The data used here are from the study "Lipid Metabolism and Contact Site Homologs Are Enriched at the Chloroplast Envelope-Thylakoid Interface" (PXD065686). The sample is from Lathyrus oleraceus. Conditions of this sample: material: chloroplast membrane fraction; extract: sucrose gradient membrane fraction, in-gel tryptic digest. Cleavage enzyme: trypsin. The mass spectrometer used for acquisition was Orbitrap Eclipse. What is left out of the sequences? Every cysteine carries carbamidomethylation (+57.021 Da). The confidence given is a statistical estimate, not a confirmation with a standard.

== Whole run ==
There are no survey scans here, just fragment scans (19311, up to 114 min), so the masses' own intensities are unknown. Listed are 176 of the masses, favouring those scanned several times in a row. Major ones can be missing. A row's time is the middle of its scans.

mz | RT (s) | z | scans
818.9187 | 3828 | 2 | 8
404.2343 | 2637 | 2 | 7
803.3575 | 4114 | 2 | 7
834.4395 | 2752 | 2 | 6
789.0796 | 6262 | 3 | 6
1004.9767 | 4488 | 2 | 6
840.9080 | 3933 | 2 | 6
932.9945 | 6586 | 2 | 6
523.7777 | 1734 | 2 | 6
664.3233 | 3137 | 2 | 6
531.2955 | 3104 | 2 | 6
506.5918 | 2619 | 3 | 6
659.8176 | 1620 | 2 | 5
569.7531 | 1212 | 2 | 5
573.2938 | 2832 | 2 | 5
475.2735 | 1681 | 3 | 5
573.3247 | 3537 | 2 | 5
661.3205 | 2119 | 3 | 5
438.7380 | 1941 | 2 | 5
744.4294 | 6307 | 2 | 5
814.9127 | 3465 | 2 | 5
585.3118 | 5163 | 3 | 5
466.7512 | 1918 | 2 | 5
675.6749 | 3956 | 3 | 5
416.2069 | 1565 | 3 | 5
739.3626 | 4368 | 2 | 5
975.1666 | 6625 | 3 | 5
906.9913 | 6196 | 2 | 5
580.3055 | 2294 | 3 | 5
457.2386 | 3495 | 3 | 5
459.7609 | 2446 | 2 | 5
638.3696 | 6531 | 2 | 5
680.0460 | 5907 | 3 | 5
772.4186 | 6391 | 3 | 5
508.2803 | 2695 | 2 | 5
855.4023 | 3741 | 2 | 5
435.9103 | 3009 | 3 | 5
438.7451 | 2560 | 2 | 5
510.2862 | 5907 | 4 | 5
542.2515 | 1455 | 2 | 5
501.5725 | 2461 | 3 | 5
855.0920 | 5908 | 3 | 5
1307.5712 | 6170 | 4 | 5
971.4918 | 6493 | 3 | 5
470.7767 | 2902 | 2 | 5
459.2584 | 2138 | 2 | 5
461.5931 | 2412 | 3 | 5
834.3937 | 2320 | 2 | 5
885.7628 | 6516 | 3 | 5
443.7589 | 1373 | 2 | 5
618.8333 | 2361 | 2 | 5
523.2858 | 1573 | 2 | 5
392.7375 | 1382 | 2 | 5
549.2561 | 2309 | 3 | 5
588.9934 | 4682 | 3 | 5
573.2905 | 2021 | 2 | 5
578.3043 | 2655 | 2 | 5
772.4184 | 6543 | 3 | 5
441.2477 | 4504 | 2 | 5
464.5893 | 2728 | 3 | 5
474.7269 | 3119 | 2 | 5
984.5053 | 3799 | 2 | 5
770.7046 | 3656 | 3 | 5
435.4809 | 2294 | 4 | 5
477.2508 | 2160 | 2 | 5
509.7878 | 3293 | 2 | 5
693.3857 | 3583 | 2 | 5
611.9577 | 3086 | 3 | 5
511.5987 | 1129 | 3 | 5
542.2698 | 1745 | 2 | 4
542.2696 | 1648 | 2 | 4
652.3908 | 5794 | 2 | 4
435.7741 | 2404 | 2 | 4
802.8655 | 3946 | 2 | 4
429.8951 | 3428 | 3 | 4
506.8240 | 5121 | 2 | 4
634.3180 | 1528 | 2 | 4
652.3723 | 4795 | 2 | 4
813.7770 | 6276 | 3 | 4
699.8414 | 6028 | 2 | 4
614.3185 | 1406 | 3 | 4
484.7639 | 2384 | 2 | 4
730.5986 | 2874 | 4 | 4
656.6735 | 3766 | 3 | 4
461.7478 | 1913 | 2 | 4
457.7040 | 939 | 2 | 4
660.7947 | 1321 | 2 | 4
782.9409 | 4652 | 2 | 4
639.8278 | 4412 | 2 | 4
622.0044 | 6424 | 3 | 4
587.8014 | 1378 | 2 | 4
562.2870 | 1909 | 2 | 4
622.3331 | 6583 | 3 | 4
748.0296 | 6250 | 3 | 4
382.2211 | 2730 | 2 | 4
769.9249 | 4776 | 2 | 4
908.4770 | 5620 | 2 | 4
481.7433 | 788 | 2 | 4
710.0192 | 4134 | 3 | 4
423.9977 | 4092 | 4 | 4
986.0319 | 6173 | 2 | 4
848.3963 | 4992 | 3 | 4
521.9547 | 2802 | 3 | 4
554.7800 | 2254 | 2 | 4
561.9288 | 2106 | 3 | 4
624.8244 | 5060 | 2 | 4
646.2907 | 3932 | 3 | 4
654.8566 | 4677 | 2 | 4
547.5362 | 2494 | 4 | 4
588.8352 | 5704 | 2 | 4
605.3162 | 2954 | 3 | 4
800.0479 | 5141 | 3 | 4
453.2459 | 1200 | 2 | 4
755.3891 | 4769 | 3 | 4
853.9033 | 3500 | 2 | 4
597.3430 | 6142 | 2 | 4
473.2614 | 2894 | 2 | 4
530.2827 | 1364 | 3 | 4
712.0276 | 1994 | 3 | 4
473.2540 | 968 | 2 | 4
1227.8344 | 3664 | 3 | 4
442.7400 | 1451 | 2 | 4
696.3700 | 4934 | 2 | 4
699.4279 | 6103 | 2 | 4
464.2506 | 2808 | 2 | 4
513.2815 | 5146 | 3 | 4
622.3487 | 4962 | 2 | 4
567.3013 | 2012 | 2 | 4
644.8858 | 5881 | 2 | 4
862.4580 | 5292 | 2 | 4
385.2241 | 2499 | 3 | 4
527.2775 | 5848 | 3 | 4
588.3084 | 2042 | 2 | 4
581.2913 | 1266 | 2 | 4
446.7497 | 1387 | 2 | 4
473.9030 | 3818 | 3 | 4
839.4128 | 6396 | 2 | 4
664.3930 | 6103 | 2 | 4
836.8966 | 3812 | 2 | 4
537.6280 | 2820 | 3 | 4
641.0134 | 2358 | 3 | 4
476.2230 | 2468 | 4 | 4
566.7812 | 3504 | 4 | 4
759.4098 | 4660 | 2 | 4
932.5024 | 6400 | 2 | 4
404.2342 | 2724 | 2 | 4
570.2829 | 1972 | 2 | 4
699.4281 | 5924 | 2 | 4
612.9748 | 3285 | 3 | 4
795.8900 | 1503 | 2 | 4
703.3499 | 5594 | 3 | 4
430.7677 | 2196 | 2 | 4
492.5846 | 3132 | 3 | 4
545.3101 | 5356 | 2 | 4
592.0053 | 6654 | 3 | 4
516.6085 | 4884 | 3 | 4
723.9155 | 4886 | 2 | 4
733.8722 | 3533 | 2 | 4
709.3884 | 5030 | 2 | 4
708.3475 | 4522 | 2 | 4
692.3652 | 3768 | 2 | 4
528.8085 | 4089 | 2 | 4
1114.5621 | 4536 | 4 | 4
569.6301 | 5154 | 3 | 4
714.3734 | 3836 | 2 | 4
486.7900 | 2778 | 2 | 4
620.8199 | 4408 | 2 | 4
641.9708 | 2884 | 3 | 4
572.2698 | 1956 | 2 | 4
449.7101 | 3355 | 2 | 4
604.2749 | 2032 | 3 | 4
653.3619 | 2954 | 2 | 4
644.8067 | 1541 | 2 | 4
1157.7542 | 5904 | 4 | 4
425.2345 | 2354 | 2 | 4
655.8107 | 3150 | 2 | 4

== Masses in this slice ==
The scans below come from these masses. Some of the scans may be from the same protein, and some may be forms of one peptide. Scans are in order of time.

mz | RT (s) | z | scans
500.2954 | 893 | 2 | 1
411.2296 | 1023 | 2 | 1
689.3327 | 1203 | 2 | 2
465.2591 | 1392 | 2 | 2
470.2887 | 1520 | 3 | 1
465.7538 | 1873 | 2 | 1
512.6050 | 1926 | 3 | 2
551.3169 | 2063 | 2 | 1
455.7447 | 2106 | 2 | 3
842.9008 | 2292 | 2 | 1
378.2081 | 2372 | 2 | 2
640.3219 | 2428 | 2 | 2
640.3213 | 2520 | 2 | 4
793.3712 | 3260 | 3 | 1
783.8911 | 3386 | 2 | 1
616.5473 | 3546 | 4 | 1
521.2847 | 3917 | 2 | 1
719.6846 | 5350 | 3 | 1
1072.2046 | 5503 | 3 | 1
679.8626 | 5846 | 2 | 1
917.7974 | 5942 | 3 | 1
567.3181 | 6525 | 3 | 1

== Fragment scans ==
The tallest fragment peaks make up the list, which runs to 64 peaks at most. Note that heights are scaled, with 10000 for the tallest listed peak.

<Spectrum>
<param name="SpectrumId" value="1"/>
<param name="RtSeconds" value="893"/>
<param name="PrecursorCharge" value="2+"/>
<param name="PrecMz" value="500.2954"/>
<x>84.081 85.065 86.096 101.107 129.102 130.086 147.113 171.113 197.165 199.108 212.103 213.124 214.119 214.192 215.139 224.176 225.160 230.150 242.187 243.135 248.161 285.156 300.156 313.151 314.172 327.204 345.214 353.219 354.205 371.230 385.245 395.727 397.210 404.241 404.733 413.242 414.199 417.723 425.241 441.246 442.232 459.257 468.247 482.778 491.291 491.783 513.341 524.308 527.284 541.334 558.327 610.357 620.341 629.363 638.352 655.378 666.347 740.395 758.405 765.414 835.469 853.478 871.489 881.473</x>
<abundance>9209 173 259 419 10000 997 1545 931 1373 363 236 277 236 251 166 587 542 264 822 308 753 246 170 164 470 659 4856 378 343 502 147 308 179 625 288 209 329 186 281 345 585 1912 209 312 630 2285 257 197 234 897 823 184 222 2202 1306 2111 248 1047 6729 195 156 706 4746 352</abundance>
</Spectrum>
Peaks accounted for: 147.113 (y1 +K), 248.161 (y2 +T), 345.214 (y3 +P), 459.257 (y4 +N), 558.327 (y5 +V), 629.363 (y6 +A), 758.405 (y7 +E), 871.489 (y8 +L), 242.187 (b2 +KL), 371.230 (b3 +E), 541.334 (b5 +AV), 655.378 (b6 +N), 853.478 (b8 +PT), 129.102 (y1-H2O), 130.086 (y1-NH3), 230.150 (y2-H2O), 327.204 (y3-H2O), 441.246 (y4-H2O), 442.232 (y4-NH3), 740.395 (y7-H2O), 224.176 (b2-H2O), 225.160 (b2-NH3), 353.219 (b3-H2O), 354.205 (b3-NH3), 425.241 (b4-NH3), 213.124 (b4-NH3^2), 524.308 (b5-NH3), 638.352 (b6-NH3), 835.469 (b8-H2O), 101.107 (a1), 214.192 (a2), 513.341 (a5), 491.291 (precursor-H2O^2), 491.783 (precursor-NH3^2), 171.113 (internal AV), 199.108 (internal PT), 212.103 (internal NP), 214.119 (internal VN), 215.139 (internal LE-CO), 243.135 (internal LE), 285.156 (internal AVN), 300.156 (internal EAV), 313.151 (internal NPT), 314.172 (internal LEA), 413.242 (internal LEAV), 414.199 (internal EAVN), 84.081 (Imm-K-NH3), 86.096 (Imm-L/I)
Likeliest peptide: KLEAVNPTK
Match probability: 0.99
Runners-up: none

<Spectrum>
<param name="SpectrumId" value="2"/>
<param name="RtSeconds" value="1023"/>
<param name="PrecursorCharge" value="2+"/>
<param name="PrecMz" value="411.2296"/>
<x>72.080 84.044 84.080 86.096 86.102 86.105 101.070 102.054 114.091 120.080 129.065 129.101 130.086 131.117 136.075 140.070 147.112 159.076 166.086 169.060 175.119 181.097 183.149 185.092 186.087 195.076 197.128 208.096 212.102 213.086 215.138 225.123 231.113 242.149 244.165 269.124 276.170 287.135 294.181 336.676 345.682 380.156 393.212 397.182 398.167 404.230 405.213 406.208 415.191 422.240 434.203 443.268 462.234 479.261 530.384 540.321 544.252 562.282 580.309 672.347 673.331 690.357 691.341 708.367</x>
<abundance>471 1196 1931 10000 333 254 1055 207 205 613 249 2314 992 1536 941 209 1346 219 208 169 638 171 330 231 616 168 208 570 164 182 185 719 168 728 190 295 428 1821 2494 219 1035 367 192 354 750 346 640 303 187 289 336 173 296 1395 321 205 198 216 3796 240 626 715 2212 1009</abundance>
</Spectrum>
Peaks accounted for: 147.112 (y1 +K), 294.181 (y2 +F), 422.240 (y3 +Q), 479.261 (y4 +G), 580.309 (y5 +T), 708.367 (y6 +Q), 242.149 (b2 +IQ), 129.101 (y1-H2O), 130.086 (y1-NH3), 276.170 (y2-H2O), 404.230 (y3-H2O), 405.213 (y3-NH3), 462.234 (y4-NH3), 690.357 (y6-H2O), 691.341 (y6-NH3), 345.682 (y6-H2O^2), 225.123 (b2-NH3), 159.076 (internal TG), 186.087 (internal GQ), 269.124 (internal QTG-H2O), 287.135 (internal QTG), 415.191 (internal QTGQ), 434.203 (internal TGQF), 84.044 (Imm-Q-NH3), 84.080 (Imm-K-NH3), 86.096 (Imm-L/I), 101.070 (Imm-Q), 120.080 (Imm-F)
Likeliest peptide: IQTGQFK
Match probability: 0.99
Runners-up: none

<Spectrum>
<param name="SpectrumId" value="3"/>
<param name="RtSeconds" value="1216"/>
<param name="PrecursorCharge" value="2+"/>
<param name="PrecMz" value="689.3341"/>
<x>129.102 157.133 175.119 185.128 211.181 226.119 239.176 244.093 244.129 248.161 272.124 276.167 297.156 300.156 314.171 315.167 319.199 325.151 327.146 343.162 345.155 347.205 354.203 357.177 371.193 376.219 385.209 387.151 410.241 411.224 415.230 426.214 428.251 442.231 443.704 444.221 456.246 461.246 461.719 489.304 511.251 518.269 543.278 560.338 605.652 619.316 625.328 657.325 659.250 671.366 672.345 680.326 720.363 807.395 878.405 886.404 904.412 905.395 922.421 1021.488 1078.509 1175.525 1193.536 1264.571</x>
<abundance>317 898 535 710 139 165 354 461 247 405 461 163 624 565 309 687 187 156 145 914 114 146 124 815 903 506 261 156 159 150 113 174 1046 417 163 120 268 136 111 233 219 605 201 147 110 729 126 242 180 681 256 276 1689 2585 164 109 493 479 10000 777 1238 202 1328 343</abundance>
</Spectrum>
Peaks accounted for: none
Likeliest peptide: none found

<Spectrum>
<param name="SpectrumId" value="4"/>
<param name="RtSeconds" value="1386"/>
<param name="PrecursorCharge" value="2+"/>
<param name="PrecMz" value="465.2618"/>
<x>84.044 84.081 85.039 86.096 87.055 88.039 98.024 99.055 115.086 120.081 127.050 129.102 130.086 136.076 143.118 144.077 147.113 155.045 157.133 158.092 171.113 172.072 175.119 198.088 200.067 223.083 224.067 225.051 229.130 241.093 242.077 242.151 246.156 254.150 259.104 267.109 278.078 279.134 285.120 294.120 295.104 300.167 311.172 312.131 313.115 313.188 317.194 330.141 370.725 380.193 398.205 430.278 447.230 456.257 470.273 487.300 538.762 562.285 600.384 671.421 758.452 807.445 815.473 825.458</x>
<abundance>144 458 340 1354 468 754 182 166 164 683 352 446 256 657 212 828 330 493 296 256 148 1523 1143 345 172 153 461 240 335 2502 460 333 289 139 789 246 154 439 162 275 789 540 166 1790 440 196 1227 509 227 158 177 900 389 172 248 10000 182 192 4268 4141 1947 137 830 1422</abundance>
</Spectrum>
Peaks accounted for: 175.119 (y1 +R), 246.156 (y2 +A), 317.194 (y3 +A), 430.278 (y4 +I), 487.300 (y5 +G), 600.384 (y6 +I), 671.421 (y7 +A), 758.452 (y8 +S), 815.473 (y9 +G), 172.072 (b2 +NG), 259.104 (b3 +S), 330.141 (b4 +A), 158.092 (y1-NH3), 229.130 (y2-NH3), 300.167 (y3-NH3), 470.273 (y5-NH3), 370.725 (y8-H2O^2), 155.045 (b2-NH3), 241.093 (b3-H2O), 242.077 (b3-NH3), 312.131 (b4-H2O), 313.115 (b4-NH3), 87.055 (a1), 144.077 (a2), 456.257 (precursor-H2O^2), 143.118 (internal IG-CO), 171.113 (internal IG), 242.151 (internal AIG), 313.188 (internal GIAA), 86.096 (Imm-L/I)
Likeliest peptide: NGSAIGIAAR
Match probability: 0.99
Runners-up: none

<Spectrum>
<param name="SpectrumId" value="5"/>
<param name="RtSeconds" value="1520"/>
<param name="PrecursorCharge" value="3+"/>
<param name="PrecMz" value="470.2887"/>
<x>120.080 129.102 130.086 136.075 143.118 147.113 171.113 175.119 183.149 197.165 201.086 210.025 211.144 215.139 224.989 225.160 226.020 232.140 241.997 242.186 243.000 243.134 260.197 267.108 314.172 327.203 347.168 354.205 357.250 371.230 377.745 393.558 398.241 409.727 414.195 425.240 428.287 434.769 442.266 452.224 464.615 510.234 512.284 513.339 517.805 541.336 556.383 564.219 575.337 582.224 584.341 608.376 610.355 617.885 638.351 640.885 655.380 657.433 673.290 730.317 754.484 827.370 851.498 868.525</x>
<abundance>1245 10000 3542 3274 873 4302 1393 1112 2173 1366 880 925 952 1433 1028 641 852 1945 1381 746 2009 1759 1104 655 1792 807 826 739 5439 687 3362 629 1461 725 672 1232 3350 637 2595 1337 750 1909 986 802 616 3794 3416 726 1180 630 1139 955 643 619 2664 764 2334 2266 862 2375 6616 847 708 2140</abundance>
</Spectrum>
Compared with scan 1, this peptide measures about 409.27 Da heavier. Recurring here: scan 1's b2, b3, b5, b6 and y1. Shifted by that mass: that scan's y2 to 657.433 (y6 here), y3 to 754.484 (y7 here), y4 to 868.525 (y8 here).
Peaks accounted for: 147.113 (y1 +K), 260.197 (y2 +L), 357.250 (y3 +P), 428.287 (y4 +A), 556.383 (y5 +K), 657.433 (y6 +T), 754.484 (y7 +P), 377.745 (y7^2), 868.525 (y8 +N), 434.769 (y8^2), 584.341 (y11^2 +EAV), 640.885 (y12^2 +L), 242.186 (b2 +KL), 371.230 (b3 +E), 442.266 (b4 +A), 541.336 (b5 +V), 655.380 (b6 +N), 575.337 (b11^2), 129.102 (y1-H2O), 130.086 (y1-NH3), 851.498 (y8-NH3), 225.160 (b2-NH3), 354.205 (b3-NH3), 425.240 (b4-NH3), 638.351 (b6-NH3), 517.805 (b10-H2O^2), 513.339 (a5), 464.615 (precursor-NH3^3), 143.118 (internal AV-CO), 171.113 (internal AV), 183.149 (internal PL-CO), 201.086 (internal EA), 211.144 (internal PL), 215.139 (internal LE-CO), 243.134 (internal LE), 314.172 (internal LEA), 327.203 (internal PTK), 398.241 (internal PTKA), 608.376 (internal PTKAPL)
Likeliest peptide: KLEAVNPTKAPLK
Match probability: 0.99
Runners-up: none

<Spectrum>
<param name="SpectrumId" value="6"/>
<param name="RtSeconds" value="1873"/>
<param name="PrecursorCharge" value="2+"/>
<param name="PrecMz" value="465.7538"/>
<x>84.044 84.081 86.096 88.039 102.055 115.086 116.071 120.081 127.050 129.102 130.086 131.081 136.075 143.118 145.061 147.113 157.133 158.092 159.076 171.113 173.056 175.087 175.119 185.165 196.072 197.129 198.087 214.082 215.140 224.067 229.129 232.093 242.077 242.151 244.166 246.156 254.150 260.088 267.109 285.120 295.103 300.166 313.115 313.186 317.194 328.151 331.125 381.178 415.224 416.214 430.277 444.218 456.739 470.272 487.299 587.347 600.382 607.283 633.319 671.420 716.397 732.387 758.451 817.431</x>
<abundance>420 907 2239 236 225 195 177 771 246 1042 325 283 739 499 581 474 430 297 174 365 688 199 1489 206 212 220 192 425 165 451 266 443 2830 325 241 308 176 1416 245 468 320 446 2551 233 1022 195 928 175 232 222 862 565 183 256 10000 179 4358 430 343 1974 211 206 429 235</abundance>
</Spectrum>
Compared with scan 4, the neutral mass is about 0.98 Da heavier. Shared peaks include that scan's y1, y2, y3, y4, y5, y6, y7 and y8. Moved by the same mass: scan 4's b2 to 173.056, b3 to 260.088, b4 to 331.125.
Peaks accounted for: 175.119 (y1 +R), 246.156 (y2 +A), 317.194 (y3 +A), 430.277 (y4 +I), 487.299 (y5 +G), 600.382 (y6 +I), 671.420 (y7 +A), 758.451 (y8 +S), 173.056 (b2 +N(deam)G), 260.088 (b3 +S), 331.125 (b4 +A), 158.092 (y1-NH3), 229.129 (y2-NH3), 300.166 (y3-NH3), 470.272 (y5-NH3), 242.077 (b3-H2O), 313.115 (b4-H2O), 88.039 (a1), 145.061 (a2), 232.093 (a3), 131.081 (internal SA-CO), 143.118 (internal IG-CO), 159.076 (internal SA), 171.113 (internal IG), 242.151 (internal AIG), 313.186 (internal GIAA), 86.096 (Imm-L/I)
Likeliest peptide: N(deam)GSAIGIAAR
Match probability: 0.99
Runners-up: none

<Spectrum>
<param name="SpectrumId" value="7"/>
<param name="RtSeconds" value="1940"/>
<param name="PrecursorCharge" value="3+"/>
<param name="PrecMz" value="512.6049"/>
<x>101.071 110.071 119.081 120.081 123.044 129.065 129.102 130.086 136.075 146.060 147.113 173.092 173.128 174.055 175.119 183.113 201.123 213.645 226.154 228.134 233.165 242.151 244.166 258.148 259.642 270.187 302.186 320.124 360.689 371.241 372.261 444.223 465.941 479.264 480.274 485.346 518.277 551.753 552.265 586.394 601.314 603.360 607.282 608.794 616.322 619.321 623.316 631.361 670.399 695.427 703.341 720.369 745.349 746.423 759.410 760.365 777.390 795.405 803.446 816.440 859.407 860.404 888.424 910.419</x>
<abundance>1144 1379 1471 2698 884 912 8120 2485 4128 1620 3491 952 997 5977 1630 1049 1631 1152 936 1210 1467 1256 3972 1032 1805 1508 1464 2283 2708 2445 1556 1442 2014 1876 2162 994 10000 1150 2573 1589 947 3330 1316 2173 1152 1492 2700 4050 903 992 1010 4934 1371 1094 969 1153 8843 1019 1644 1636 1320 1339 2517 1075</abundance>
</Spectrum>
Peaks accounted for: 147.113 (y1 +K), 623.316 (y5), 720.369 (y6 +P), 360.689 (y6^2), 777.390 (y7 +G), 371.241 (b3 +TRL), 518.277 (b4 +M(ox)), 259.642 (b4^2), 631.361 (b5 +I), 816.440 (b7 +QG), 129.102 (y1-H2O), 130.086 (y1-NH3), 703.341 (y6-NH3), 760.365 (y7-NH3), 888.424 (y8-NH3), 101.071 (Imm-Q), 136.075 (Imm-Y)
Likeliest peptide: TRLM(ox)IQGPANQYK
Match probability: 0.99
Runners-up: none

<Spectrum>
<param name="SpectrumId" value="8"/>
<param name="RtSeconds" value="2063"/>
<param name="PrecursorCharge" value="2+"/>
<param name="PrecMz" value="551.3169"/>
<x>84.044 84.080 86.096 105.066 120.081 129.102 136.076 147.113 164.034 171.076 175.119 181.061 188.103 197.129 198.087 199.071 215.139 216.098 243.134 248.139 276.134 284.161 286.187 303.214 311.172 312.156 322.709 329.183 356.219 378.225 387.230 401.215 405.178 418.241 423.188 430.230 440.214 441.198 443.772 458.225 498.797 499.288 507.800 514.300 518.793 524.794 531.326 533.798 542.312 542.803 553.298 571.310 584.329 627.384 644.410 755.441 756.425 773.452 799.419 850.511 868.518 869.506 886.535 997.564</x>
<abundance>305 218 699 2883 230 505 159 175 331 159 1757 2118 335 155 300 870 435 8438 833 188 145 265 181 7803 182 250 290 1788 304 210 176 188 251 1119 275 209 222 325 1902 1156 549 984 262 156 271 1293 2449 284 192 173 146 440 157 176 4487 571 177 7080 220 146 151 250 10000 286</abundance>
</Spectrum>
Peaks accounted for: 175.119 (y1 +R), 303.214 (y2 +K), 418.241 (y3 +D), 531.326 (y4 +L), 644.410 (y5 +I), 322.709 (y5^2), 773.452 (y6 +E), 387.230 (y6^2), 886.535 (y7 +L), 443.772 (y7^2), 507.800 (y8^2 +Q), 216.098 (b2 +SQ), 329.183 (b3 +L), 458.225 (b4 +E), 571.310 (b5 +I), 799.419 (b7 +LD), 286.187 (y2-NH3), 401.215 (y3-NH3), 514.300 (y4-NH3), 627.384 (y5-NH3), 755.441 (y6-H2O), 756.425 (y6-NH3), 378.225 (y6-H2O^2), 868.518 (y7-H2O), 869.506 (y7-NH3), 997.564 (y8-NH3), 498.797 (y8-H2O^2), 499.288 (y8-NH3^2), 198.087 (b2-H2O), 199.071 (b2-NH3), 311.172 (b3-H2O), 312.156 (b3-NH3), 440.214 (b4-H2O), 441.198 (b4-NH3), 553.298 (b5-H2O), 188.103 (a2), 430.230 (a4), 542.312 (precursor-H2O^2), 542.803 (precursor-NH3^2), 215.139 (internal LE-CO), 243.134 (internal LE), 356.219 (internal LEI), 84.044 (Imm-E-H2O), 84.080 (Imm-K-NH3), 86.096 (Imm-L/I)
Likeliest peptide: SQLEILDKR
Match probability: 0.99
Runners-up: none

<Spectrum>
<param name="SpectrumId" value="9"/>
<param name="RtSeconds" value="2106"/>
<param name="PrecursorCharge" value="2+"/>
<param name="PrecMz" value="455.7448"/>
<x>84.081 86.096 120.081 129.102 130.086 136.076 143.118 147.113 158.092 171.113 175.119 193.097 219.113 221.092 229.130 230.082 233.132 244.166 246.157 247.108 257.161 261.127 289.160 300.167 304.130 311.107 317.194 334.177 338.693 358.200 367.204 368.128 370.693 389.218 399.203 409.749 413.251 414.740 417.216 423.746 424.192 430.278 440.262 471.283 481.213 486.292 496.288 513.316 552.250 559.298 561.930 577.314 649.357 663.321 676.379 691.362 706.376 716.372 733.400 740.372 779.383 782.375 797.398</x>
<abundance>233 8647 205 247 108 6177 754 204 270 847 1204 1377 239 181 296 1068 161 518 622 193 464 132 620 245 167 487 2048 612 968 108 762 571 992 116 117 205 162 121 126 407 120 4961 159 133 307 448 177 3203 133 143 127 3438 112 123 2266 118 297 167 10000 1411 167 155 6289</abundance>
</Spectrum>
Peaks accounted for: 175.119 (y1 +R), 246.157 (y2 +A), 317.194 (y3 +A), 430.278 (y4 +L), 577.314 (y5 +M(ox)), 289.160 (y5^2), 740.372 (y6 +Y), 370.693 (y6^2), 797.398 (y7 +G), 399.203 (y7^2), 171.113 (b2 +IG), 334.177 (b3 +Y), 481.213 (b4 +M(ox)), 158.092 (y1-NH3), 229.130 (y2-NH3), 300.167 (y3-NH3), 413.251 (y4-NH3), 513.316 (y5-CH4SO), 257.161 (y5-CH4SO^2), 676.379 (y6-CH4SO), 338.693 (y6-CH4SO^2), 733.400 (y7-CH4SO), 367.204 (y7-CH4SO^2), 417.216 (b4-CH4SO), 143.118 (a2), 423.746 (precursor-CH4SO^2), 193.097 (internal GY-CO), 221.092 (internal GY), 233.132 (internal M(ox)L-CO), 261.127 (internal M(ox)L), 311.107 (internal YM(ox)), 368.128 (internal GYM(ox)), 424.192 (internal YM(ox)L), 86.096 (Imm-L/I), 136.076 (Imm-Y)
Likeliest peptide: IGYM(ox)LAAR
Match probability: 0.99
Runners-up: none

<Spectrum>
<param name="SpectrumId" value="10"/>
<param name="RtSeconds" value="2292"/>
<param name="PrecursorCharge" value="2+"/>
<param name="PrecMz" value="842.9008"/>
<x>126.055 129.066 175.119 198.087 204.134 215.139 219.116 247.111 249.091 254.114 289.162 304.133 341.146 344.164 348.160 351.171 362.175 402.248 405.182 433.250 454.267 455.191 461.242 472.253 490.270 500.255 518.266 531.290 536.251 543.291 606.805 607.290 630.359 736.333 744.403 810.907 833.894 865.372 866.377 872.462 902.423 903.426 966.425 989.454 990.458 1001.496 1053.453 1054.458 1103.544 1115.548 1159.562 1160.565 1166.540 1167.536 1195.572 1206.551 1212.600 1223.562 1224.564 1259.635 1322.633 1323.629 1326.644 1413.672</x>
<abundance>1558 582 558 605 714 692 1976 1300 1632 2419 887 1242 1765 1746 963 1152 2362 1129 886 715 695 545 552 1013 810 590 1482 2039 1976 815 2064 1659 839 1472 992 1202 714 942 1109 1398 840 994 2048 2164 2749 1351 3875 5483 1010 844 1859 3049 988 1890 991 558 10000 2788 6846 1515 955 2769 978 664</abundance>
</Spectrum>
Peaks accounted for: 175.119 (y1 +R), 289.162 (y2 +N), 402.248 (y3 +L), 531.290 (y4 +E), 630.359 (y5 +V), 744.403 (y6 +N), 872.462 (y7 +Q), 1001.496 (y8 +E), 1115.548 (y9 +N), 1212.600 (y10 +P), 606.805 (y10^2), 1326.644 (y11 +N), 1413.672 (y12 +S), 1195.572 (y10-NH3), 254.114 (b2-H2O), 341.146 (b3-H2O), 455.191 (b4-H2O), 833.894 (precursor-H2O^2)
Likeliest peptide: (ac)-TQSNPNEQNVELNR
Match probability: 0.99
Runners-up: none
Likely also present: ITM(ox)VGLSTEEAGQM(ox)GK (2+, m/z 842.40): 204.134 (y2), 215.139 (b2), 351.171 (y3), 362.175 (b3), 461.242 (b4), 518.266 (b5), 536.251 (y5), 607.290 (y6), 736.333 (y7), 865.372 (y8), 966.425 (y9), 1053.453 (y10), 1166.540 (y11), 1223.562 (y12), 1322.633 (y13)

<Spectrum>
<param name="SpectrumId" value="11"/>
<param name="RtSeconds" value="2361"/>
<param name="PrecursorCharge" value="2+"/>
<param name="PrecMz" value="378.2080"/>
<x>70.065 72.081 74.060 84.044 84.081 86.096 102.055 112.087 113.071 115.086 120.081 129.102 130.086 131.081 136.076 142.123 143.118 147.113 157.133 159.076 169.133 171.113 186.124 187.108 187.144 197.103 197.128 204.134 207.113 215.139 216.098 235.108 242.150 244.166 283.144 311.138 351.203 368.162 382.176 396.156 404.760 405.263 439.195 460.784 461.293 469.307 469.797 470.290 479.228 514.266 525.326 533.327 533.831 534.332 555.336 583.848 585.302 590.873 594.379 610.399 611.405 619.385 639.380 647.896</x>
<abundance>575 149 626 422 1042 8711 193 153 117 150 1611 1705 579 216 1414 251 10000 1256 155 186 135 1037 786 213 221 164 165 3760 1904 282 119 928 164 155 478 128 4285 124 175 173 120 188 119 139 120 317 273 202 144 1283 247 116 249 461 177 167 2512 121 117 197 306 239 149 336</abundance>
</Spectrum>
Peaks accounted for: 147.113 (y1 +K), 204.134 (y2 +G), 351.203 (y3 +F), 514.266 (y4 +Y), 585.302 (y5 +A), 171.113 (b2 +GL), 242.150 (b3 +A), 129.102 (y1-H2O), 130.086 (y1-NH3), 186.124 (y2-H2O), 187.108 (y2-NH3), 143.118 (a2), 207.113 (internal AY-CO), 235.108 (internal AY), 283.144 (internal YF-CO), 311.138 (internal YF), 368.162 (internal YFG), 382.176 (internal AYF), 439.195 (internal AYFG), 84.081 (Imm-K-NH3), 86.096 (Imm-L/I), 120.081 (Imm-F), 136.076 (Imm-Y)
Likeliest peptide: GLAYFGK
Match probability: 0.98
Runners-up: none

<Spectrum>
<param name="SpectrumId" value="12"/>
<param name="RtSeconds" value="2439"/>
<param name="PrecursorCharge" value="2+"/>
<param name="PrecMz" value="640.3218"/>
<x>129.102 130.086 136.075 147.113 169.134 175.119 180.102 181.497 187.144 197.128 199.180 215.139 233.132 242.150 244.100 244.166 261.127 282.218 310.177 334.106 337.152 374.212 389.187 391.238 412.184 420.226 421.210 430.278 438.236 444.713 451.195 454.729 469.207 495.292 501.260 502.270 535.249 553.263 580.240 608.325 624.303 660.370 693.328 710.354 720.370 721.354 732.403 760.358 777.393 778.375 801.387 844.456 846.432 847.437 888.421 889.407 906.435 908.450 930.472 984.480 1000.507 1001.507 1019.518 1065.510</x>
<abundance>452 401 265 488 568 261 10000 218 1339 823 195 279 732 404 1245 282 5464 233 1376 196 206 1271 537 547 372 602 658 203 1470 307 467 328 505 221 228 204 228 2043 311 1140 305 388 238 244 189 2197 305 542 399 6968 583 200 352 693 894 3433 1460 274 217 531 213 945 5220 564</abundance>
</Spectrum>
Peaks accounted for: 147.113 (y1 +K), 310.177 (y2 +Y), 438.236 (y3 +Q), 553.263 (y4 +N(deam)), 624.303 (y5 +A), 721.354 (y6 +P), 778.375 (y7 +G), 906.435 (y8 +Q), 1019.518 (y9 +I), 261.127 (b2 +LM(ox)), 374.212 (b3 +I), 502.270 (b4 +Q), 129.102 (y1-H2O), 130.086 (y1-NH3), 420.226 (y3-H2O), 421.210 (y3-NH3), 535.249 (y4-H2O), 889.407 (y8-NH3), 197.128 (b2-CH4SO), 495.292 (b5-CH4SO), 710.354 (b7-NH3), 233.132 (a2), 608.325 (precursor-CH4SO^2), 242.150 (internal IQ), 389.187 (internal M(ox)IQ), 412.184 (internal PAN(deam)Q), 136.075 (Imm-Y)
Likeliest peptide: LM(ox)IQGPAN(deam)QYK
Match probability: 0.99
Runners-up: none

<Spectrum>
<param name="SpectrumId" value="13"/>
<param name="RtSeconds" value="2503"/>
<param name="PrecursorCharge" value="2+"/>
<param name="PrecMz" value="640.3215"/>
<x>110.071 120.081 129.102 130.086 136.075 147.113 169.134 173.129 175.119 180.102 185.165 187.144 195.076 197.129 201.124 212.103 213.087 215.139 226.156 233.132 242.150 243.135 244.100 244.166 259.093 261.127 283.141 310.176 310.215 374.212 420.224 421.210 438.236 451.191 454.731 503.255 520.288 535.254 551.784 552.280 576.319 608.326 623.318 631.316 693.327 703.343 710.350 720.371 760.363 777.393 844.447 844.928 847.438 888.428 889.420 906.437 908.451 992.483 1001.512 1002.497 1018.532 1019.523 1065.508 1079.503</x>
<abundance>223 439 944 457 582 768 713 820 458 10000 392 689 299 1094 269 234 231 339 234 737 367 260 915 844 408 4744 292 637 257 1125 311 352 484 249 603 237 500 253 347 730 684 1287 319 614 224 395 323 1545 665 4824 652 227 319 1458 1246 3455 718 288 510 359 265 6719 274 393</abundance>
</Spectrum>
Same precursor as scan 12. A modification may sit on another residue here, which would move the fragments between the two sites. The peaks in common include scan 12's b2, b3, y1, y2, y3, y8 and y9.
Peaks accounted for: 147.113 (y1 +K), 310.176 (y2 +Y), 438.236 (y3 +Q), 552.280 (y4 +N), 623.318 (y5 +A), 720.371 (y6 +P), 777.393 (y7 +G), 906.437 (y8 +Q(deam)), 1019.523 (y9 +I), 261.127 (b2 +LM(ox)), 374.212 (b3 +I), 503.255 (b4 +Q(deam)), 129.102 (y1-H2O), 130.086 (y1-NH3), 420.224 (y3-H2O), 421.210 (y3-NH3), 535.254 (y4-NH3), 703.343 (y6-NH3), 760.363 (y7-NH3), 1002.497 (y9-NH3), 197.129 (b2-CH4SO), 310.215 (b3-CH4SO), 710.350 (b7-H2O), 233.132 (a2), 608.326 (precursor-CH4SO^2), 631.316 (precursor-H2O^2), 215.139 (internal IQ(deam)-CO), 243.135 (internal IQ(deam)), 283.141 (internal PAN), 136.075 (Imm-Y)
Likeliest peptide: LM(ox)IQ(deam)GPANQYK
Match probability: 0.99
Runners-up: none

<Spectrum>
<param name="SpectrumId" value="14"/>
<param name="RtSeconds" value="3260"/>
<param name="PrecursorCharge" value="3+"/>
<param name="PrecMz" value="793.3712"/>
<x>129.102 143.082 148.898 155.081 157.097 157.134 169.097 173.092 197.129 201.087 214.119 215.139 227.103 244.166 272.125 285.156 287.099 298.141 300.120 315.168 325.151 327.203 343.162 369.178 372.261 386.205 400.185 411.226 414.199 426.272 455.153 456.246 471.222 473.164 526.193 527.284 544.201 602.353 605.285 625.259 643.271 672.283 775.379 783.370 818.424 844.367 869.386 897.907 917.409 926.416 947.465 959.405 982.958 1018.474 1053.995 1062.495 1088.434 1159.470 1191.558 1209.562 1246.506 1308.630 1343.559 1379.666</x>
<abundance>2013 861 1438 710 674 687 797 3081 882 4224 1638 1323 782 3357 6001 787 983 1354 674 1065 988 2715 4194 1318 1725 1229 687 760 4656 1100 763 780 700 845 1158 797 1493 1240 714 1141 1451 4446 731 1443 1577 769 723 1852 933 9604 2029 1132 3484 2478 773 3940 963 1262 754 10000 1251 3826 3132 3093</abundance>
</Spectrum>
Peaks accounted for: 244.166 (y2 +PK), 372.261 (y3 +K), 602.353 (y5 +TE), 818.424 (y7 +SE), 947.465 (y8 +E), 1062.495 (y9 +D), 1209.562 (y10 +F), 605.285 (y10^2), 1308.630 (y11 +V), 1379.666 (y12 +A), 783.370 (y14^2 +GE), 869.386 (y16^2 +GD), 897.907 (y17^2 +G), 926.416 (y18^2 +G), 982.958 (y19^2 +I), 1018.474 (y20^2 +A), 1053.995 (y21^2 +A), 201.087 (b2 +AE), 272.125 (b3 +A), 343.162 (b4 +A), 414.199 (b5 +A), 527.284 (b6 +I), 129.102 (y1-H2O), 1191.558 (y10-H2O), 917.409 (y18-H2O^2), 325.151 (b4-H2O), 173.092 (a2), 315.168 (a4), 386.205 (a5), 143.082 (internal AA), 214.119 (internal AAA), 285.156 (internal IGGG), 287.099 (internal GGGD), 327.203 (internal AAAI), 456.246 (internal TEKP)
Likeliest peptide: AEAAAIGGGDGEAVFDESETEKPK
Match probability: 0.99
Runners-up: none

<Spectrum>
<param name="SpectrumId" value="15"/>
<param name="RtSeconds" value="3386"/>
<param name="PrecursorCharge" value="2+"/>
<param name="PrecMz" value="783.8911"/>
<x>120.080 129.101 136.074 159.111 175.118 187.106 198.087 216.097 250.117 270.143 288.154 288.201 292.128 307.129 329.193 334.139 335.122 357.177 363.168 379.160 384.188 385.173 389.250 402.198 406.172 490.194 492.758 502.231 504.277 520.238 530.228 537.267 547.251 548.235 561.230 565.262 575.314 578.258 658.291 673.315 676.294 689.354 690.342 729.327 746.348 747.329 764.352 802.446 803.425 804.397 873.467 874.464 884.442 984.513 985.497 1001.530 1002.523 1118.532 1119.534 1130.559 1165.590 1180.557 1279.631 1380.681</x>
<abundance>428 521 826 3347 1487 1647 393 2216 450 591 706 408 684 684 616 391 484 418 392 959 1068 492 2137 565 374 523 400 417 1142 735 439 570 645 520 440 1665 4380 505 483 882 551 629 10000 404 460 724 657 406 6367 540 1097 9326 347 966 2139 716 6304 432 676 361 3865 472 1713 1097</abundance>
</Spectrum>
Peaks accounted for: 175.118 (y1 +R), 288.201 (y2 +L), 389.250 (y3 +T), 504.277 (y4 +D), 575.314 (y5 +A), 690.342 (y6 +N(deam)), 803.425 (y7 +I), 874.464 (y8 +A), 1002.523 (y9 +Q), 1165.590 (y10 +Y), 1279.631 (y11 +N), 1380.681 (y12 +T), 187.106 (b2 +SV), 288.154 (b3 +T), 402.198 (b4 +N), 565.262 (b5 +Y), 764.352 (b7 +QA), 673.315 (y6-NH3), 984.513 (y9-H2O), 985.497 (y9-NH3), 492.758 (y9-H2O^2), 270.143 (b3-H2O), 384.188 (b4-H2O), 385.173 (b4-NH3), 547.251 (b5-H2O), 548.235 (b5-NH3), 676.294 (b6-NH3), 746.348 (b7-H2O), 747.329 (b7-NH3), 159.111 (a2), 537.267 (a5), 198.087 (internal TN-H2O), 216.097 (internal TN), 292.128 (internal YQ), 363.168 (internal YQA), 379.160 (internal TNY), 406.172 (internal NYQ), 136.074 (Imm-Y)
Likeliest peptide: SVTNYQAIN(deam)ADTLR
Match probability: 0.99
Runners-up: none

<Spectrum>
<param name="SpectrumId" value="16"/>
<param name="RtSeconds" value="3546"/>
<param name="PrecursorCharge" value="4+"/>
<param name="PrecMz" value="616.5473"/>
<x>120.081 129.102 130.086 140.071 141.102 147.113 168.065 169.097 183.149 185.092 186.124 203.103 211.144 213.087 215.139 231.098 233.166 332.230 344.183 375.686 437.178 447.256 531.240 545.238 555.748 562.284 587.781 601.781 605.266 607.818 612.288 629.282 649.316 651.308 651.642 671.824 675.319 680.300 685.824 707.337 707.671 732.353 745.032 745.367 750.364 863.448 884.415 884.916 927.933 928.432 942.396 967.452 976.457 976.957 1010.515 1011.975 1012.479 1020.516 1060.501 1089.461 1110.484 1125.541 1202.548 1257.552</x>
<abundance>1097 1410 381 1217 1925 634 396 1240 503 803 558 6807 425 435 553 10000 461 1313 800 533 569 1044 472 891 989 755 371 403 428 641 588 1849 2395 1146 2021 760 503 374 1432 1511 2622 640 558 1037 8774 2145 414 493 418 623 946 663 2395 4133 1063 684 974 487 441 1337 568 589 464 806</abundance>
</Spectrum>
Peaks accounted for: 147.113 (y1 +K), 332.230 (y3 +GK), 447.256 (y4 +D), 562.284 (y5 +D), 649.316 (y6 +S), 750.364 (y7 +T), 375.686 (y7^2), 863.448 (y8 +I), 1010.515 (y9 +F), 1125.541 (y10 +D), 884.415 (y15^2), 927.933 (y16^2 +S), 976.457 (y17^2 +P), 651.308 (y17^3), 1011.975 (y18^2 +A), 1060.501 (y19^2 +P), 707.337 (y19^3), 745.032 (y20^3 +L), 231.098 (b2 +TE), 344.183 (b3 +L), 129.102 (y1-H2O), 130.086 (y1-NH3), 732.353 (y7-H2O), 967.452 (y17-H2O^2), 213.087 (b2-H2O), 203.103 (a2), 612.288 (precursor-NH3^4), 141.102 (internal PA-CO), 169.097 (internal PA), 183.149 (internal LP-CO), 185.092 (internal PS), 186.124 (internal GK), 211.144 (internal LP), 215.139 (internal IT), 437.178 (internal PSHD), 605.266 (internal PAPSHD), 680.300 (internal PSHDKD), 120.081 (Imm-F), 651.642 (y17^3 iso1), 707.671 (y19^3 iso1), 745.367 (y20^3 iso1), 884.916 (y15^2 iso1), 928.432 (y16^2 iso1), 976.957 (y17^2 iso1), 1012.479 (y18^2 iso1)
Likeliest peptide: TELPAPSHDKDFDFITSDDGKK
Match probability: 0.99
Runners-up: none

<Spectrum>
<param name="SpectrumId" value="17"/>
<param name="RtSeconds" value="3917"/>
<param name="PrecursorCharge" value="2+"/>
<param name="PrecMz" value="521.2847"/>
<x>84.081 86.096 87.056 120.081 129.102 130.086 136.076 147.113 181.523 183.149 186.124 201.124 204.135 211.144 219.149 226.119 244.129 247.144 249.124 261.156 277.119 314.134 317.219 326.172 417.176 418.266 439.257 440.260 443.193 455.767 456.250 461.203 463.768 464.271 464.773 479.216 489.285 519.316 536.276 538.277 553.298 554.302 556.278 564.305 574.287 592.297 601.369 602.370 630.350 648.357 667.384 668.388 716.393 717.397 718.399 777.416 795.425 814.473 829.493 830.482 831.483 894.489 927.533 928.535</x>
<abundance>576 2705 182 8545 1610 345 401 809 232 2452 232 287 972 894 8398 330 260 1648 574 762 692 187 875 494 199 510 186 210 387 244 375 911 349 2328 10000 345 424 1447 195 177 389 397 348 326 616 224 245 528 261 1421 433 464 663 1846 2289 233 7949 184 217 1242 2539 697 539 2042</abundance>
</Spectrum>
Peaks accounted for: 147.113 (y1 +K), 204.135 (y2 +G), 317.219 (y3 +I), 418.266 (y4 +T), 519.316 (y5 +T), 648.357 (y6 +E), 795.425 (y7 +F), 894.489 (y8 +V), 247.144 (b2 +FV), 129.102 (y1-H2O), 130.086 (y1-NH3), 186.124 (y2-H2O), 201.124 (y4-NH3^2), 630.350 (y6-H2O), 777.416 (y7-H2O), 219.149 (a2), 249.124 (internal FE-CO), 277.119 (internal FE), 479.216 (internal FETT), 84.081 (Imm-K-NH3), 86.096 (Imm-L/I), 120.081 (Imm-F)
Likeliest peptide: FVFETTIGK
Match probability: 0.99
Runners-up: none

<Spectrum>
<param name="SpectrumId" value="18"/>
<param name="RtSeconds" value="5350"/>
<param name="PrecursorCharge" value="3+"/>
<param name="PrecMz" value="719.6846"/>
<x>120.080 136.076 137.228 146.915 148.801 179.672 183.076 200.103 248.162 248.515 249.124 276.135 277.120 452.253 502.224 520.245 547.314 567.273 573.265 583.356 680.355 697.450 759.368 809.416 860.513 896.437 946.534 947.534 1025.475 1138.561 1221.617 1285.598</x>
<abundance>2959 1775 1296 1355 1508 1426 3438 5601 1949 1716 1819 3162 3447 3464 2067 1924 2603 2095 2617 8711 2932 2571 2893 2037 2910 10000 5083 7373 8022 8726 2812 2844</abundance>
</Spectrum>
Peaks accounted for: 248.162 (y2 +TK), 452.253 (y4 +GF), 567.273 (y5 +D), 680.355 (y6 +L), 809.416 (y7 +E), 896.437 (y8 +S), 1025.475 (y9 +E), 1138.561 (y10 +L), 1285.598 (y11 +M(ox)), 200.103 (b2 +AQ), 759.368 (b9), 183.076 (b2-NH3), 249.124 (internal FT), 120.080 (Imm-F)
Likeliest peptide: AQVSGGSTAIM(ox)LESELDGFTK
Match probability: 0.99
Runners-up: none

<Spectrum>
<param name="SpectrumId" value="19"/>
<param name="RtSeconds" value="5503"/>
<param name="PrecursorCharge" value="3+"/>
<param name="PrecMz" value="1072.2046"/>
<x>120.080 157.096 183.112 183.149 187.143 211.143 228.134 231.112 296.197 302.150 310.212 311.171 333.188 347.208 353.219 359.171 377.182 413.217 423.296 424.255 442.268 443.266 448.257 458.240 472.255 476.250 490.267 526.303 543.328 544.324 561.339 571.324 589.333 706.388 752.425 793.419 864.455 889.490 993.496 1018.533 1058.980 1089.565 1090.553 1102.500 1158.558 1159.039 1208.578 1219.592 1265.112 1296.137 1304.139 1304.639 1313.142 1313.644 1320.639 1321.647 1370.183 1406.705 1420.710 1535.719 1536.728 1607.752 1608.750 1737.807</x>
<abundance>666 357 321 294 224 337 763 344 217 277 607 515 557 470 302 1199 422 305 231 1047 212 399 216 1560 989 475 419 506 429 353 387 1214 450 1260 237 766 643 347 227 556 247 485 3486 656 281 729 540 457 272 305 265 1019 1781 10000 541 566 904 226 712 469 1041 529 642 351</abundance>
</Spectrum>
Peaks accounted for: 333.188 (y3 +GTR), 706.388 (y6 +PYI), 793.419 (y7 +S), 864.455 (y8 +A), 993.496 (y9 +E), 1090.553 (y10 +P), 1219.592 (y11 +E), 1320.639 (y12 +T), 1536.728 (y14 +SE), 1607.752 (y15 +A), 1058.980 (y19^2), 1102.500 (y20^2 +S), 1159.039 (y21^2 +L), 1208.578 (y22^2 +V), 1265.112 (y23^2 +L), 1313.644 (y24^2 +P), 1370.183 (y25^2 +I), 1420.710 (y26^2 +T), 157.096 (b2 +VG), 228.134 (b3 +A), 476.250 (b5 +FT), 589.333 (b6 +I), 1304.639 (y24-H2O^2), 458.240 (b5-H2O), 571.324 (b6-H2O), 448.257 (a5), 561.339 (a6), 183.149 (internal IP-CO), 211.143 (internal IP), 310.212 (internal PLV), 377.182 (internal GAFT), 423.296 (internal IPLV), 120.080 (Imm-F), 1321.647 (y12 iso1), 1608.750 (y15 iso1)
Likeliest peptide: VGAFTIPLVLSN(deam)QHEASETEPEASPYIGTR
Match probability: 0.65
Runners-up: VGAFTIPLVLSNQ(deam)HEASETEPEASPYIGTR - 0.30
The fragments leave the site open.

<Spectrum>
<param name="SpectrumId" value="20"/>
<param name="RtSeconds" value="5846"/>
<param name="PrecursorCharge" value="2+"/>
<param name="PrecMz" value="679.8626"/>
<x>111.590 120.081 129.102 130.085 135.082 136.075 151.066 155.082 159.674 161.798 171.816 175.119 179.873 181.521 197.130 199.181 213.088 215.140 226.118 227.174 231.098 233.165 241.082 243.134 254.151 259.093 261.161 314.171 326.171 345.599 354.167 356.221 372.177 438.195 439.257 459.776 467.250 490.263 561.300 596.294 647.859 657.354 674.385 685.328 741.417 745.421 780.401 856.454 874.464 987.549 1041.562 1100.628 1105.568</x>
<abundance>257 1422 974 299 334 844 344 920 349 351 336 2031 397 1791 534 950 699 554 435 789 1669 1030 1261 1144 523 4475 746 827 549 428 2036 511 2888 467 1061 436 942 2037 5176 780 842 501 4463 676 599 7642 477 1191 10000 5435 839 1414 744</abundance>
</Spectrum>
Peaks accounted for: 175.119 (y1 +R), 490.263 (y4 +SLD), 561.300 (y5 +A), 674.385 (y6 +I), 745.421 (y7 +A), 874.464 (y8 +E), 987.549 (y9 +L), 1100.628 (y10 +L), 259.093 (b2 +EE), 372.177 (b3 +L), 657.354 (y6-NH3), 856.454 (y8-H2O), 241.082 (b2-H2O), 354.167 (b3-H2O), 467.250 (b4-H2O), 596.294 (b5-H2O), 231.098 (a2), 199.181 (internal LL-CO), 215.140 (internal EL-CO), 227.174 (internal LL), 243.134 (internal EL), 314.171 (internal LEA), 356.221 (internal ELL)
Likeliest peptide: EELLEAIASLDR
Match probability: 0.99
Runners-up: none

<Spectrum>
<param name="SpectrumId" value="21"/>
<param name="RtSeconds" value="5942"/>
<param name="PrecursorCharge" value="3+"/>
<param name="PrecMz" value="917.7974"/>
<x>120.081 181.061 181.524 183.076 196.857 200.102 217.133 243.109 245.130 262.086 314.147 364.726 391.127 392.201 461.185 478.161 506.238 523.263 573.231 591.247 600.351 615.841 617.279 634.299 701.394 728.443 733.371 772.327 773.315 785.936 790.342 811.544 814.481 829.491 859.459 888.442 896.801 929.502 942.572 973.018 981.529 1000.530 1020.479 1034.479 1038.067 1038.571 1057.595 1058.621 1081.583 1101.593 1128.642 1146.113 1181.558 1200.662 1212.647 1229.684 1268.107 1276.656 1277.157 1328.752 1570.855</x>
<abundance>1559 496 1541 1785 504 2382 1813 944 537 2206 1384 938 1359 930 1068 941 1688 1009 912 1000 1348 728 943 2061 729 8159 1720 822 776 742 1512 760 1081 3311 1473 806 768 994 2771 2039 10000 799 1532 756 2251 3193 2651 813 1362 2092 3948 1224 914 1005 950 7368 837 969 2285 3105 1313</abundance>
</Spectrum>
Peaks accounted for: 728.443 (y6), 364.726 (y6^2), 829.491 (y7 +T), 942.572 (y8 +L), 1057.595 (y9 +D), 1128.642 (y10 +A), 1229.684 (y11 +T), 1328.752 (y12 +V), 1570.855 (y14 +NQ), 785.936 (y14^2), 859.459 (y15^2 +F), 981.529 (y17^2 +PF), 1038.067 (y18^2 +L), 1081.583 (y19^2 +S), 1146.113 (y20^2 +E), 1276.656 (y22^2 +NM(ox)), 200.102 (b2 +AQ), 314.147 (b3 +N), 461.185 (b4 +M(ox)), 790.342 (b7 +ESL), 1034.479 (b9 +PF), 1212.647 (y11-NH3), 973.018 (y17-NH3^2), 183.076 (b2-NH3), 772.327 (b7-H2O), 773.315 (b7-NH3), 217.133 (internal PF-CO), 243.109 (internal QN), 245.130 (internal PF), 262.086 (internal NM(ox)), 391.127 (internal NM(ox)E), 392.201 (internal PFF), 478.161 (internal NM(ox)ES), 506.238 (internal PFFN), 634.299 (internal PFFNQ), 733.371 (internal PFFNQV), 120.081 (Imm-F), 1038.571 (y18^2 iso1), 1277.157 (y22^2 iso1)
Likeliest peptide: AQNM(ox)ESLPFFNQVTADLTPLNTRK
Match probability: 0.99
Runners-up: none

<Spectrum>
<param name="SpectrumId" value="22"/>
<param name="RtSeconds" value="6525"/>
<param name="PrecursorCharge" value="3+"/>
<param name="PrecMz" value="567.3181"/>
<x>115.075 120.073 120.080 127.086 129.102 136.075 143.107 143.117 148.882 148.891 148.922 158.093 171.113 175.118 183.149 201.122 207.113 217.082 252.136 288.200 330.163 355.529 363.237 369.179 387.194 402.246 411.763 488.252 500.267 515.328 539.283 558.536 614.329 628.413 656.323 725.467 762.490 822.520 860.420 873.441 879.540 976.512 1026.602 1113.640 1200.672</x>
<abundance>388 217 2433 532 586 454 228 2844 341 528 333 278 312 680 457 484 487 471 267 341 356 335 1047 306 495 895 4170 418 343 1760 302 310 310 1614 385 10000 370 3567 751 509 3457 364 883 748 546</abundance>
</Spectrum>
Peaks accounted for: 175.118 (y1 +R), 288.200 (y2 +L), 402.246 (y3 +N), 515.328 (y4 +L), 628.413 (y5 +L), 725.467 (y6 +P), 363.237 (y6^2), 822.520 (y7 +P), 411.763 (y7^2), 879.540 (y8 +G), 1026.602 (y9 +F), 1113.640 (y10 +S), 1200.672 (y11 +S), 171.113 (b2 +GL), 500.267 (b5 +TDL), 158.093 (y1-NH3), 369.179 (b4-H2O), 656.323 (b7-H2O), 860.420 (b9-H2O), 143.117 (a2), 201.122 (internal LS), 217.082 (internal TD), 252.136 (internal GPP), 330.163 (internal LTD), 120.080 (Imm-F)
Likeliest peptide: GLTDLSSFGPPLLNLR
Match probability: 0.99
Runners-up: none

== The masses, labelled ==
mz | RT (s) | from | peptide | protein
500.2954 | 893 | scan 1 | KLEAVNPTK | Plastid-lipid-associated protein 4 (A0A9D5BRU4)
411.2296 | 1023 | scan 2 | IQTGQFK | a variant or close relative of S-adenosylmethionine carrier 1 (A0A9D4ZUQ4)
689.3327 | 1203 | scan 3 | unlabelled | -
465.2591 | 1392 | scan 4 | NGSAIGIAAR | Uncharacterized protein (A0A9D5AC14)
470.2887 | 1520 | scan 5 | KLEAVNPTKAPLK | Plastid-lipid-associated protein 4 (A0A9D5BRU4)
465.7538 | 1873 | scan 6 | N(deam)GSAIGIAAR | Uncharacterized protein (A0A9D5AC14)
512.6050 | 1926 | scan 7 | TRLM(ox)IQGPANQYK | S-adenosylmethionine carrier 1 (A0A9D4ZUQ4)
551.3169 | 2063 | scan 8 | SQLEILDKR | Uncharacterized protein (A0A9D4W4R7)
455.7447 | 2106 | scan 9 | IGYM(ox)LAAR | S-adenosylmethionine carrier 1 (A0A9D4ZUQ4)
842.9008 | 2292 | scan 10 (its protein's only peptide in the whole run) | (ac)-TQSNPNEQNVELNR | psbL (rests on one peptide)
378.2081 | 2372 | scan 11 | GLAYFGK | ATP synthase subunit a, chloroplastic (A0A9D4VSS9)
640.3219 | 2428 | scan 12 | LM(ox)IQGPAN(deam)QYK | S-adenosylmethionine carrier 1 (A0A9D4ZUQ4)
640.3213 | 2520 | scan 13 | LM(ox)IQ(deam)GPANQYK | S-adenosylmethionine carrier 1 (A0A9D4ZUQ4)
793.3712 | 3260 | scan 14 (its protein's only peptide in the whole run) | AEAAAIGGGDGEAVFDESETEKPK | ADP,ATP carrier protein (A0A9D5AM61) (rests on one peptide)
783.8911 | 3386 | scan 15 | SVTNYQAIN(deam)ADTLR | Plastid-lipid-associated protein 4 (A0A9D5BRU4)
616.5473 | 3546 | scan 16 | TELPAPSHDKDFDFITSDDGKK | Uncharacterized protein (A0A9D4W4R7)
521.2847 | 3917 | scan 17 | FVFETTIGK | Uncharacterized protein (A0A9D5AC14)
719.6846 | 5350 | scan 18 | AQVSGGSTAIM(ox)LESELDGFTK | Uncharacterized protein (A0A9D5AC14)
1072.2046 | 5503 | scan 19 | VGAFTIPLVLSN(deam)QHEASETEPEASPYIGTR (site uncertain) | Uncharacterized protein (A0A9D5AC14)
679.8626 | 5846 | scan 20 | EELLEAIASLDR | Plastid-lipid-associated protein 4 (A0A9D5BRU4)
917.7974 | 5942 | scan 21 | AQNM(ox)ESLPFFNQVTADLTPLNTRK | Plastid-lipid-associated protein 4 (A0A9D5BRU4)
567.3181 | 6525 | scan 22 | GLTDLSSFGPPLLNLR | Uncharacterized protein (A0A9D5AC14)

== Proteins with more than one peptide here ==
- Scans 1, 5, 15, 20 and 21: 5 peptides of Plastid-lipid-associated protein 4 (KIW84_015819, A0A9D5BRU4). These scans cover residues 79-90, 108-120 and 149-186 of its 245 residues.
- Scans 2, 7, 9, 12 and 13: 4 peptides of S-adenosylmethionine carrier 1 (KIW84_071365, A0A9D4ZUQ4) or of its close relatives.
- Scans 4, 6, 17, 18, 19 and 22: 5 peptides of Uncharacterized protein (KIW84_050406, A0A9D5AC14). These scans cover residues 112-120, 188-213 and 275-325 of its 409 residues.
- Scans 8 and 16: 2 peptides of Uncharacterized protein (KIW84_061605, A0A9D4W4R7). These scans cover residues 173-194 and 256-264 of its 288 residues.